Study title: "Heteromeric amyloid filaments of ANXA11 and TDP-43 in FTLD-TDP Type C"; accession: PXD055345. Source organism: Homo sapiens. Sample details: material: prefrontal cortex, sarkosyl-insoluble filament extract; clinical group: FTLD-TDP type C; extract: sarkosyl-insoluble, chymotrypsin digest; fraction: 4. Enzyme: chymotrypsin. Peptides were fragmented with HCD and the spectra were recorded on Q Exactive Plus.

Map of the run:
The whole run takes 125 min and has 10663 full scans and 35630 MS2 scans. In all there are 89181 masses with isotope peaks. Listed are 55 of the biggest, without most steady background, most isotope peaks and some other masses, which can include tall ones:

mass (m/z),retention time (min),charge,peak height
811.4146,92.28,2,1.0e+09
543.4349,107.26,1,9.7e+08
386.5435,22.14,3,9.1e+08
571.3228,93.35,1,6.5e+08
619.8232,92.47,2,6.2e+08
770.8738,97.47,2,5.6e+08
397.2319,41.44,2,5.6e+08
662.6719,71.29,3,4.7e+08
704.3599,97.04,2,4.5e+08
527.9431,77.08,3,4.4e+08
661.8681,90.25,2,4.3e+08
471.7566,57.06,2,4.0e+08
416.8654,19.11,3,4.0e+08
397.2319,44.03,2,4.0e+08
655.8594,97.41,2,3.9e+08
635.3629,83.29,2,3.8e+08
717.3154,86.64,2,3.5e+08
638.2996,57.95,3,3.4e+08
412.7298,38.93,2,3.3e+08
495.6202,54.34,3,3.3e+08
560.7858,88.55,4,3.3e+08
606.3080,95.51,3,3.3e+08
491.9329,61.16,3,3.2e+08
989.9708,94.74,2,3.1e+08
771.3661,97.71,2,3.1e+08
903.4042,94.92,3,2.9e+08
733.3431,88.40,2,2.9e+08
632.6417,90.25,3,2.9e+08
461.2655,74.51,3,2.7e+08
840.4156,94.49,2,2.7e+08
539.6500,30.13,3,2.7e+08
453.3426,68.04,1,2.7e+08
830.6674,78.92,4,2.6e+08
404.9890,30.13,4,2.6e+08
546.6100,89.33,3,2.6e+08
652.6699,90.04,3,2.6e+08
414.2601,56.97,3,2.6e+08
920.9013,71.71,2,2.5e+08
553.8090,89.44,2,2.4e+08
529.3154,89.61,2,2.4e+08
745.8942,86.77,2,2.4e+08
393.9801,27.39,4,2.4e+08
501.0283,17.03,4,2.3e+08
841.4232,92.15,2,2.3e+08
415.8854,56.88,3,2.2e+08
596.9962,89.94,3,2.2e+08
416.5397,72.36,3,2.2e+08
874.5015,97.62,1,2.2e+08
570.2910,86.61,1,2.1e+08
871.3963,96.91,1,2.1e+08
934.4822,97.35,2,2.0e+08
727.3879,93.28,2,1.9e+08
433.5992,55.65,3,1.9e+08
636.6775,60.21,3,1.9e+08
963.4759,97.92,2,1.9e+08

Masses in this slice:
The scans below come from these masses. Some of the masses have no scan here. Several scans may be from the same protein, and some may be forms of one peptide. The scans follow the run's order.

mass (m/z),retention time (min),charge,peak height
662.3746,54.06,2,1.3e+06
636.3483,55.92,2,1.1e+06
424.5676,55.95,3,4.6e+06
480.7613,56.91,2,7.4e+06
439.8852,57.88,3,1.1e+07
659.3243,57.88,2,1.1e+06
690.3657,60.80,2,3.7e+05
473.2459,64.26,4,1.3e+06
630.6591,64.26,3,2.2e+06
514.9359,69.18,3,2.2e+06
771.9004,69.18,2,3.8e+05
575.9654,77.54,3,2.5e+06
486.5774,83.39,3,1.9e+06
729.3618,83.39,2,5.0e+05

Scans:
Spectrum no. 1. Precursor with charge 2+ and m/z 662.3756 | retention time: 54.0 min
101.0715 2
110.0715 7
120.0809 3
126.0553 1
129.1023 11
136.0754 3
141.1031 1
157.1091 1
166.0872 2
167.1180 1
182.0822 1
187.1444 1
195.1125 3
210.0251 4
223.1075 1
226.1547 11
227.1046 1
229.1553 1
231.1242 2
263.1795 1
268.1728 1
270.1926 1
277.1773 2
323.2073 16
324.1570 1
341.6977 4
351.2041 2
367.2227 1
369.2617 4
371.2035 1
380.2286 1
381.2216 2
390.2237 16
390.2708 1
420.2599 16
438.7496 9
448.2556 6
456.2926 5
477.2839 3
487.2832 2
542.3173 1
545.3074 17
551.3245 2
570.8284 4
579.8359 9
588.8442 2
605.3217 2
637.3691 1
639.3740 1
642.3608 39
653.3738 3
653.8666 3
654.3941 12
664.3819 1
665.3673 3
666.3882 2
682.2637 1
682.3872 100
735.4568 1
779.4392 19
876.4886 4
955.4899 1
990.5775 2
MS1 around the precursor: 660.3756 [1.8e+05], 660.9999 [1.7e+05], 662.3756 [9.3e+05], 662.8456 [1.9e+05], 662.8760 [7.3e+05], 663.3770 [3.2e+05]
Fragment assignments: Imm-F = 120.0809, y1+ = 166.0872, internal PP-CO = 167.1180, internal PP = 195.1125, y2+ = 223.1075, internal PK = 226.1547, internal PE = 227.1046, b2+ = 270.1926, internal PPK = 323.2073, internal PEP = 324.1570, b6++ = 341.6977, y3+ = 351.2041, b3+ = 369.2617, internal PPKG = 380.2286, b7-H2O++ = 381.2216, b7++ = 390.2237, internal PPPK = 420.2599, b8++ = 438.7496, y4+ = 448.2556, b4+ = 456.2926, internal PPPKG = 477.2839, b10-H2O++ = 542.3173, y5+ = 545.3074, b10++ = 551.3245, b11-H2O++ = 570.8284, b11++ = 579.8359, y6+ = 642.3608, p-H2O++ = 653.3738, p-NH3++ = 653.8666, a6+ = 654.3941, b6-H2O+ = 664.3819, b6-NH3+ = 665.3673, b6+ = 682.3872, b7+ = 779.4392, b8+ = 876.4886, y9+ = 955.4899
First choice: RLVSPEPPPKGF, 0.99

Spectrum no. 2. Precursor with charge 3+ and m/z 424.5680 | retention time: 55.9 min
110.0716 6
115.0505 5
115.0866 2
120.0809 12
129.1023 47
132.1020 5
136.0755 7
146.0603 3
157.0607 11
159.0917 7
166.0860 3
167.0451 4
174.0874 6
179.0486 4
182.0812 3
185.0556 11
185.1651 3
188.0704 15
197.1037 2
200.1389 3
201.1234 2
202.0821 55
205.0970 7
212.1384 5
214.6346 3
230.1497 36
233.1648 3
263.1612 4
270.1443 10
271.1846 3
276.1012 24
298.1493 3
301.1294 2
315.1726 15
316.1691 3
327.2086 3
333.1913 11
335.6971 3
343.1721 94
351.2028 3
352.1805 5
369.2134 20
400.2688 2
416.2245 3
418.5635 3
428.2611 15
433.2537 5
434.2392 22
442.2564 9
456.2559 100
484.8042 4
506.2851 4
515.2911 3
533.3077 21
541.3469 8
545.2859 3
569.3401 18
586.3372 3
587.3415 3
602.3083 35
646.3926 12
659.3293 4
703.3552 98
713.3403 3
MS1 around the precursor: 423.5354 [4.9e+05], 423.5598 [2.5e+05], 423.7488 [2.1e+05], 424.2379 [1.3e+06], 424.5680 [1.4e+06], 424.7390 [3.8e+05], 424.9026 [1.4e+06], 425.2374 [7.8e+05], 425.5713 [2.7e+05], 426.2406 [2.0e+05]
Fragment assignments: y1+ = 179.0486, y2+ = 276.1012, b6++ = 335.6971, b3+ = 343.1721, y6++ = 352.1805, p-H2O+++ = 418.5635, a4+ = 428.2611, b8-H2O++ = 433.2537, b8++ = 442.2564, b4+ = 456.2559, a5+ = 541.3469, y4+ = 545.2859, b5+ = 569.3401, y5+ = 602.3083, y6+ = 703.3552
First choice: RADIITGRLPC[Carbamidomethyl], 0.99

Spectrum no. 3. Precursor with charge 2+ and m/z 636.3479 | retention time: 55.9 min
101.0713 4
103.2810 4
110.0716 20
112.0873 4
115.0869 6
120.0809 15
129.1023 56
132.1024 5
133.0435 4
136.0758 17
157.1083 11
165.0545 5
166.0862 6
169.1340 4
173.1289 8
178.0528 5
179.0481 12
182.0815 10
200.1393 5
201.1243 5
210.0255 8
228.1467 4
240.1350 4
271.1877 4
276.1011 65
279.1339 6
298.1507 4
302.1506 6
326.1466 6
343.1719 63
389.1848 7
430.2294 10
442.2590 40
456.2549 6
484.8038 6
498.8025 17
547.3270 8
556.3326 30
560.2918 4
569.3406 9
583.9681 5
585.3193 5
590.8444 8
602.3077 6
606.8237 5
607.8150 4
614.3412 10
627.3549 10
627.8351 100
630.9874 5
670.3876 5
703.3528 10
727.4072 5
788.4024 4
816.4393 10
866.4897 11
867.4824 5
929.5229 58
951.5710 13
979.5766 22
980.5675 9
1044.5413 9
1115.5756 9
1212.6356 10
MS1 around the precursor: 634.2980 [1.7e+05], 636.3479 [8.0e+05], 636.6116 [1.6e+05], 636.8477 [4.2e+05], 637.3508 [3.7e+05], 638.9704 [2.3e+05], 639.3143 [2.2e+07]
The same neutral mass as scan 2, in a different charge state and at about the same time. Shared peaks include that scan's b3+, b4+, b5+, b8++, y1+, y2+, y5+ and y6+.
Fragment assignments: Imm-R-NH3 = 112.0873, Imm-C(cam) = 133.0435, y1+ = 179.0481, b2+ = 228.1467, y2+ = 276.1011, b3-NH3+ = 326.1466, b3+ = 343.1719, y3+ = 389.1848, b8++ = 442.2590, b4+ = 456.2549, b9++ = 498.8025, b10++ = 547.3270, b5+ = 569.3406, y5+ = 602.3077, p-NH3++ = 627.8351, b6+ = 670.3876, y6+ = 703.3528, b7+ = 727.4072, y7+ = 816.4393, b8-NH3+ = 866.4897, y8+ = 929.5229, b9-NH3+ = 979.5766, y9+ = 1044.5413
First choice: RADIITGRLPC[Carbamidomethyl], 0.99

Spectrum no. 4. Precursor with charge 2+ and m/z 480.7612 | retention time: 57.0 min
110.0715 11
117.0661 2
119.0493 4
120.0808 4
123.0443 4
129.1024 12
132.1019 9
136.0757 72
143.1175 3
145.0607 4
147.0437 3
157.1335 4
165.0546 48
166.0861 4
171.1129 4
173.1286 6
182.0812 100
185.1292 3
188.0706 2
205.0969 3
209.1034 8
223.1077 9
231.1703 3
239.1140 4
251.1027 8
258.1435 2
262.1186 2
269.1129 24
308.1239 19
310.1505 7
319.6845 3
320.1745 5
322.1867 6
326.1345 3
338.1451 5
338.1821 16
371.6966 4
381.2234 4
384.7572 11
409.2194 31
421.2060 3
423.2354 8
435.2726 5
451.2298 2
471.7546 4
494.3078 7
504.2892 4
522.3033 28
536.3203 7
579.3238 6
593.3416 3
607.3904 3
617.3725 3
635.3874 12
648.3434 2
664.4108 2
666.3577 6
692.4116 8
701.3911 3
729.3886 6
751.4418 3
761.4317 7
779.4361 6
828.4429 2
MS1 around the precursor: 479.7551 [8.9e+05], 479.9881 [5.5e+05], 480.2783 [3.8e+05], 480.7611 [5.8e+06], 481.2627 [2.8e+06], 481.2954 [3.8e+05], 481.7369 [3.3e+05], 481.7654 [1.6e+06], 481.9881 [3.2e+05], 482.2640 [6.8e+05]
Fragment assignments: Imm-H = 110.0715, internal GS-CO = 117.0661, Imm-Y = 136.0757, internal LG-CO = 143.1175, internal GS = 145.0607, internal AL-CO = 157.1335, internal LG = 171.1129, a2+ = 173.1286, y1+ = 182.0812, internal AL = 185.1292, internal HA = 209.1034, internal TH = 239.1140, y2-H2O+ = 251.1027, internal LGS = 258.1435, y2+ = 269.1129, y3-H2O+ = 308.1239, internal THA = 310.1505, b3-H2O+ = 320.1745, internal HAL = 322.1867, y3+ = 326.1345, b3+ = 338.1821, y7-H2O++ = 371.6966, a4+ = 381.2234, b4+ = 409.2194, y4-H2O+ = 421.2060, internal THAL = 423.2354, internal HALL = 435.2726, p-H2O++ = 471.7546, a5+ = 494.3078, b5-H2O+ = 504.2892, b5+ = 522.3033, a6+ = 607.3904, b6-H2O+ = 617.3725, b6+ = 635.3874, a7+ = 664.4108, b7+ = 692.4116, a8+ = 751.4418, b8-H2O+ = 761.4317, b8+ = 779.4361
First choice: VTHALLGSY, 0.99

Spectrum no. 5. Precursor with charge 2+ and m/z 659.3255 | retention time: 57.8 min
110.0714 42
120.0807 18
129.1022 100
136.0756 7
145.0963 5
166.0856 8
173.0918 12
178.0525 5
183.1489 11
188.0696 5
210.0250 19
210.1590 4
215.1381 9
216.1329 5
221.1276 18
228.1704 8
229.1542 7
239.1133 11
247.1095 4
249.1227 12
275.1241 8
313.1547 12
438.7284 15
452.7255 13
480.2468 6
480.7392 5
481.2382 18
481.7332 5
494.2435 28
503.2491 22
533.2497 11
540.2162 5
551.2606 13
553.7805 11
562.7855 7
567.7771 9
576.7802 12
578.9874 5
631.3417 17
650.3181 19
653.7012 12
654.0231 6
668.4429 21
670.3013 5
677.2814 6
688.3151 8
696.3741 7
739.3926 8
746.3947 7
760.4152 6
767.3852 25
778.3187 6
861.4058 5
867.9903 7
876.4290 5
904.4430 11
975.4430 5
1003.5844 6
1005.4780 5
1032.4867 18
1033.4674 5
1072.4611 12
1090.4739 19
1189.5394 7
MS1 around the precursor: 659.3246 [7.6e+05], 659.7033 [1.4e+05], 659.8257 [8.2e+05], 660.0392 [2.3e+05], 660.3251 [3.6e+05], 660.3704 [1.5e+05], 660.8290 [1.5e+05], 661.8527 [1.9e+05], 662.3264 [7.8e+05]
Fragment assignments: Imm-H = 110.0714, Imm-F = 120.0807, y1+ = 166.0856, b2-H2O+ = 210.1590, internal TF-CO = 221.1276, b2+ = 228.1704, internal HT = 239.1133, internal TF = 249.1227, internal HH = 275.1241, y2+ = 313.1547, b7++ = 452.7255, b8-H2O++ = 494.2435, b8++ = 503.2491, y4-H2O+ = 533.2497, y4+ = 551.2606, b9-H2O++ = 567.7771, b9++ = 576.7802, p-H2O++ = 650.3181, y5-H2O+ = 670.3013, y5+ = 688.3151, a6+ = 739.3926, b6+ = 767.3852, b7+ = 904.4430, b8+ = 1005.4780, y8-H2O+ = 1072.4611, y8+ = 1090.4739, y9+ = 1189.5394
First choice: KVC[Carbamidomethyl]IEHHTFF, 0.99

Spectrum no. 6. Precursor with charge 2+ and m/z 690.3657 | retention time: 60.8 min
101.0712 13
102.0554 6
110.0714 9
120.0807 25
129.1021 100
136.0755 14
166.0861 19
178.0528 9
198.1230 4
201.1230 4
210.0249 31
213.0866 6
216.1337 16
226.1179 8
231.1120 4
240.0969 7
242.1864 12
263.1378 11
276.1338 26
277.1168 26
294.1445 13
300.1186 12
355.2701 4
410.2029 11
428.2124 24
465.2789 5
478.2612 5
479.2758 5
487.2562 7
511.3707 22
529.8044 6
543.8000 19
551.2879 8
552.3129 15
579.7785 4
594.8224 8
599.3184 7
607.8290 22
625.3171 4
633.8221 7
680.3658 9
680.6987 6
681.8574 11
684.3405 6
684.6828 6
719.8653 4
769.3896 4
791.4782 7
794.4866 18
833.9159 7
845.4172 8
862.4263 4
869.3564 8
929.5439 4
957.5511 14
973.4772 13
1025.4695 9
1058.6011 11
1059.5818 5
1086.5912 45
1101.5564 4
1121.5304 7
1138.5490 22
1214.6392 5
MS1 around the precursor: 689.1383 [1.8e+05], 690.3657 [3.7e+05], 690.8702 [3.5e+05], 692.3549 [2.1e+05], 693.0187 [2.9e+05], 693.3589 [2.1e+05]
Fragment assignments: Imm-Q = 101.0712, Imm-E = 102.0554, Imm-F = 120.0807, Imm-Y = 136.0755, y1+ = 166.0861, b2+ = 242.1864, y2-H2O+ = 276.1338, y2-NH3+ = 277.1168, y2+ = 294.1445, b3+ = 355.2701, b8++ = 479.2758, b4+ = 511.3707, b9++ = 543.8000, b10-NH3++ = 599.3184, b10++ = 607.8290, y10-NH3++ = 625.3171, y10++ = 633.8221, p-NH3++ = 681.8574, b7+ = 794.4866, b8+ = 957.5511, y8+ = 1025.4695, a9+ = 1058.6011, b9+ = 1086.5912, y9-NH3+ = 1121.5304, y9+ = 1138.5490
First choice: IKIRPGEYEQF, 0.99

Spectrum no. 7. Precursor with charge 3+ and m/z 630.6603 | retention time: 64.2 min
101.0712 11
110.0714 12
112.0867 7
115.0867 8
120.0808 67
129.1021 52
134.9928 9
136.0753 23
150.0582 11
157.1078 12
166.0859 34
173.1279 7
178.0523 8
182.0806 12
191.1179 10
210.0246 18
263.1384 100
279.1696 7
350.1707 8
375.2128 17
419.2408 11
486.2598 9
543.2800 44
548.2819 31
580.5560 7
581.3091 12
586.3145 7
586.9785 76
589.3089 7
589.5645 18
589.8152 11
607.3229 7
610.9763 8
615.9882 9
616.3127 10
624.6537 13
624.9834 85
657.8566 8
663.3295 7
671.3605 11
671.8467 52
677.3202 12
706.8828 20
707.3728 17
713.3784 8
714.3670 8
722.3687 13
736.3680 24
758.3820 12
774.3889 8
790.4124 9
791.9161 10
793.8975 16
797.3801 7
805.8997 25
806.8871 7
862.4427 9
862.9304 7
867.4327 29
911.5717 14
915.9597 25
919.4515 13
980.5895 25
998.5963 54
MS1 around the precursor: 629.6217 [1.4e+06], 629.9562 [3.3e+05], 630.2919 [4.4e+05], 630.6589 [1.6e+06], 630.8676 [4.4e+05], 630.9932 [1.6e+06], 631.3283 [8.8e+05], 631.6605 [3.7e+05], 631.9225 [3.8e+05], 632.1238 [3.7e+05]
Fragment assignments: Imm-Q = 101.0712, Imm-R-NH3 = 112.0867, Imm-F = 120.0808, y1+ = 150.0582, y2+ = 263.1384, b3+ = 375.2128, y3+ = 419.2408, b8++ = 486.2598, y4+ = 548.2819, b5+ = 586.3145, b10++ = 607.3229, p-H2O+++ = 624.6537, p-NH3+++ = 624.9834, b11-NH3++ = 663.3295, b11++ = 671.8467, y5+ = 677.3202, b6+ = 714.3670, b12++ = 736.3680, y12++ = 758.3820, y6+ = 790.4124, y13++ = 793.8975, b13-NH3++ = 805.8997, b14-NH3++ = 862.4427, y14++ = 867.4327, y7+ = 919.4515
First choice: RFAPNQTRELEERIM, 0.99

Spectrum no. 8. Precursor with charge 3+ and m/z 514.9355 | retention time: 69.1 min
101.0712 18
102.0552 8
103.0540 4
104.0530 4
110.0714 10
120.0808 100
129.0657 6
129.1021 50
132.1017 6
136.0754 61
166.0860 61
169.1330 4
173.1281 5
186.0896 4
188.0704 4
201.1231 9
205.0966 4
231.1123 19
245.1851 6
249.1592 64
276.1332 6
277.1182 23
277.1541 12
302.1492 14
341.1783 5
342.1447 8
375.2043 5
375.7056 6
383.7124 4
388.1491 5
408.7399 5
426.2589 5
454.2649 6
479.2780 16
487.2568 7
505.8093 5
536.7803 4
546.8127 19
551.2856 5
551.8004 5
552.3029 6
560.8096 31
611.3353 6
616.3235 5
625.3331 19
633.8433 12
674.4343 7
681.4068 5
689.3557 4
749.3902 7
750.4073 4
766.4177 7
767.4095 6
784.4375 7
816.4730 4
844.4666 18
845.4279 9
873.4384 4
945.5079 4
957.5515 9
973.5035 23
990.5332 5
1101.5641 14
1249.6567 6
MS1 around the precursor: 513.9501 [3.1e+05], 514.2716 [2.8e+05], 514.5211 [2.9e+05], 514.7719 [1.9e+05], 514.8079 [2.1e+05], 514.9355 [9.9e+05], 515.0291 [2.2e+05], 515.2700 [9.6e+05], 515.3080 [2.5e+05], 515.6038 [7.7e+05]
Against scan 6, this peptide measures about 163.07 Da heavier. The peaks in common include scan 6's y1+. Shifted by that mass, divided by the ion's charge: that scan's b4+ to 674.4343 (b5+ here), b7+ to 957.5515 (b8+ here), b8++ to 560.8096 (b9++ here), b9+ to 1249.6567 (b10+ here), b9++ to 625.3331 (b10++ here).
Fragment assignments: Imm-Q = 101.0712, Imm-E = 102.0552, Imm-F = 120.0808, Imm-Y = 136.0754, y1+ = 166.0860, a2+ = 249.1592, y2-H2O+ = 276.1332, y2-NH3+ = 277.1182, b2+ = 277.1541, b8++ = 479.2780, b9-H2O++ = 551.8004, b9-H2O++ 13C = 552.3029, b9++ = 560.8096, b10-H2O++ = 616.3235, b10++ = 625.3331, b5+ = 674.4343, b11++ = 689.3557, b8+ = 957.5515, b10+ = 1249.6567
First choice: YIKIRPGEYEQF, 0.99

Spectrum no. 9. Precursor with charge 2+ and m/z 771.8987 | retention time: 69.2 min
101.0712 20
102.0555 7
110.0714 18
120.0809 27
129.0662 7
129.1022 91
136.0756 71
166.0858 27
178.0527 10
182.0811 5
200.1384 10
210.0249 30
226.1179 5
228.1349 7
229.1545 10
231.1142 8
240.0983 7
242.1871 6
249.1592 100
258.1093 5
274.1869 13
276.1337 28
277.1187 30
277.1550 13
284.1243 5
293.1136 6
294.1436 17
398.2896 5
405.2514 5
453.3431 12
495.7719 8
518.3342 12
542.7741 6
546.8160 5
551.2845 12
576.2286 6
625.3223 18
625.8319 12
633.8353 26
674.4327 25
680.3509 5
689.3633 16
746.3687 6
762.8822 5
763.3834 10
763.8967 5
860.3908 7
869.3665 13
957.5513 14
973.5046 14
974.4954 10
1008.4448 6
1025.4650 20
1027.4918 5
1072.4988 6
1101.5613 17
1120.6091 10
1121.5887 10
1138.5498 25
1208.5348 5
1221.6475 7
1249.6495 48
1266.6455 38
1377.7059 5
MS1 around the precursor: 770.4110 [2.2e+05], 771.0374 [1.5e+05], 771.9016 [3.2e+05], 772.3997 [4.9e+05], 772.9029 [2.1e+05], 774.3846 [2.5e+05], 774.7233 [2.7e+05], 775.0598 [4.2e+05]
Same neutral mass as scan 8, at another charge and at about the same time. Recurring here: that scan's b2+, b5+, b8+, b10+, b10++, b11++ and y1+.
Fragment assignments: Imm-Q = 101.0712, Imm-E = 102.0555, Imm-F = 120.0809, Imm-Y = 136.0756, y1+ = 166.0858, internal EQ-H2O = 240.0983, internal IK = 242.1871, a2+ = 249.1592, internal EQ = 258.1093, y2-H2O+ = 276.1337, y2-NH3+ = 277.1187, b2+ = 277.1550, internal PGE = 284.1243, internal EY = 293.1136, y2+ = 294.1436, internal KIR = 398.2896, b3+ = 405.2514, b4+ = 518.3342, internal PGEYE = 576.2286, b10++ = 625.3223, y10++ = 633.8353, b5+ = 674.4327, b11-H2O++ = 680.3509, b11++ = 689.3633, p-H2O++ = 762.8822, p-NH3++ = 763.3834, y7+ = 869.3665, b8+ = 957.5513, y8-NH3+ = 1008.4448, y8+ = 1025.4650, b9+ = 1120.6091, y9+ = 1138.5498, b10+ = 1249.6495, y10+ = 1266.6455, b11+ = 1377.7059
First choice: YIKIRPGEYEQF, 0.99

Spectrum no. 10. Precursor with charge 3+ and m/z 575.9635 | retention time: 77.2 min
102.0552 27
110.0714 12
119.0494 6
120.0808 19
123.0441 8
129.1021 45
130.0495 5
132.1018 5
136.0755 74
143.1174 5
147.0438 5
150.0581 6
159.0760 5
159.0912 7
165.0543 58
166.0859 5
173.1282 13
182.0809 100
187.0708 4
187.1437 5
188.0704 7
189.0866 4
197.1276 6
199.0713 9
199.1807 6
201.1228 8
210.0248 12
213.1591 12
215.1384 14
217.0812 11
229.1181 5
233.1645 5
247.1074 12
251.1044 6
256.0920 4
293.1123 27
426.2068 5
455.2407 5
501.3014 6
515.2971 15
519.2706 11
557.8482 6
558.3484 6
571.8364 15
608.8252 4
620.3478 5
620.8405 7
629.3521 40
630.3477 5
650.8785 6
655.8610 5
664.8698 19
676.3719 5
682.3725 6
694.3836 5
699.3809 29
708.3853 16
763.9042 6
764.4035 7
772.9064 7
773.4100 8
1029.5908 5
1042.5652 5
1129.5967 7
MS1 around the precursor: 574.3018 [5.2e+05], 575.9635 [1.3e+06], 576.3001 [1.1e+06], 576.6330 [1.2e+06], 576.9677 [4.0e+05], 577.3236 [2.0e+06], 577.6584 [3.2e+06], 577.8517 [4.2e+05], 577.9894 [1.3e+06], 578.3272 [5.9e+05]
Fragment assignments: Imm-E = 102.0552, Imm-Y = 136.0755, internal SA = 159.0760, internal VT-CO = 173.1282, y1+ = 182.0809, internal DA = 187.0708, internal TL-CO = 187.1437, internal SE-CO = 189.0866, internal TL-H2O = 197.1276, internal SE-H2O = 199.0713, internal VT = 201.1228, internal TL = 215.1384, internal SE = 217.0812, internal LD = 229.1181, y2-H2O+ = 293.1123, b9++ = 515.2971, b10++ = 571.8364, b11-H2O++ = 620.3478, b11-NH3++ = 620.8405, b11++ = 629.3521, b12-H2O++ = 655.8610, b12++ = 664.8698, b13-H2O++ = 699.3809, b13++ = 708.3853, b14-H2O++ = 763.9042, b14-H2O++ 13C = 764.4035, b14++ = 772.9064, b14++ 13C = 773.4100, b9+ = 1029.5908
First choice: KSAIC[Carbamidomethyl]RVTLLDASEY, 0.90

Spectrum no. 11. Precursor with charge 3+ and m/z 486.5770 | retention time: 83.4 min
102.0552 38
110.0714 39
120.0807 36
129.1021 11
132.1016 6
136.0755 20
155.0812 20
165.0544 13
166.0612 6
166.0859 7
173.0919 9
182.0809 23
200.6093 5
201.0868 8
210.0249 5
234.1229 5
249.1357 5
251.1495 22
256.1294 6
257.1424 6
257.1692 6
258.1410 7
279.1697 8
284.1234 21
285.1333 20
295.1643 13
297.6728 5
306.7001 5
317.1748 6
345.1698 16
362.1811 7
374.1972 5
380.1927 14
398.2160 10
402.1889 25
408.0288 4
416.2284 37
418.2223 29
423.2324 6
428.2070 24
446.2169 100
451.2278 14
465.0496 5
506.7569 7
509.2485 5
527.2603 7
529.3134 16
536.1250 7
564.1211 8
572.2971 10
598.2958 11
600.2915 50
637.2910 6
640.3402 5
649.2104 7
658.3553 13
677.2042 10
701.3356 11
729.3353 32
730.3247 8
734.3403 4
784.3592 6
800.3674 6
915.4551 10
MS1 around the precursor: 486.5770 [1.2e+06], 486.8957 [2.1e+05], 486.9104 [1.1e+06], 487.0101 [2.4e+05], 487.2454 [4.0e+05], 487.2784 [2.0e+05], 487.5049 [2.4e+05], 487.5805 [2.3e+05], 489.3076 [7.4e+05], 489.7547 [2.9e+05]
Fragment assignments: Imm-E = 102.0552, Imm-H = 110.0714, Imm-F = 120.0807, y1+ = 132.1016, internal PG = 155.0812, internal EA-CO = 173.0919, internal EA = 201.0868, internal IH = 251.1495, internal TPG = 256.1294, y2+ = 279.1697, internal PGE = 284.1234, internal HF = 285.1333, a3+ = 317.1748, b3+ = 345.1698, internal EIH-H2O = 362.1811, internal EIH = 380.1927, y3-H2O+ = 398.2160, y3+ = 416.2284, a4+ = 418.2223, b4-H2O+ = 428.2070, b4+ = 446.2169, internal AEIH = 451.2278, y9++ = 506.7569, internal EIHF = 527.2603, y4+ = 529.3134, a6+ = 572.2971, b6+ = 600.2915, y5-H2O+ = 640.3402, y5+ = 658.3553, a7+ = 701.3356, b7+ = 729.3353, b8+ = 800.3674, y8+ = 915.4551
First choice: RGMTPGEAEIHFL, 0.99

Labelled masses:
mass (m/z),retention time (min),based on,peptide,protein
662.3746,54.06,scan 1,RLVSPEPPPKGF,EPB41L1
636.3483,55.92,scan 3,RADIITGRLPC[Carbamidomethyl],EPB41L1
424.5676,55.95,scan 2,RADIITGRLPC[Carbamidomethyl],EPB41L1
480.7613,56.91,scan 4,VTHALLGSY,EPB41L1 (or a close relative)
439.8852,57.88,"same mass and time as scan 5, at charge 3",KVC[Carbamidomethyl]IEHHTFF,EPB41L1
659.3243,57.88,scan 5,KVC[Carbamidomethyl]IEHHTFF,EPB41L1
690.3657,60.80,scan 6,IKIRPGEYEQF,EPB41L1
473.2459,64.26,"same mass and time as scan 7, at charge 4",RFAPNQTRELEERIM,EPB41L1
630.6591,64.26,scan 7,RFAPNQTRELEERIM,EPB41L1
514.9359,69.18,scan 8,YIKIRPGEYEQF,EPB41L1
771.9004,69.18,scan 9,YIKIRPGEYEQF,EPB41L1
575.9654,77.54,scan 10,KSAIC[Carbamidomethyl]RVTLLDASEY,EPB41L1
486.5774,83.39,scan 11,RGMTPGEAEIHFL,EPB41L1
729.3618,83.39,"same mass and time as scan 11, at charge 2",RGMTPGEAEIHFL,EPB41L1

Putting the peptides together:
- Scans 1, 2, 3, 4, 5, 6, 7, 8, 9, 10 and 11: 9 peptides of Band 4.1-like protein 1 (EPB41L1, Q9H4G0). These scans cover residues 95-109, 197-207, 210-218, 241-255, 262-274, 335-346 and 365-386 of its 881 residues. 1 of the peptides could also come from a close relative.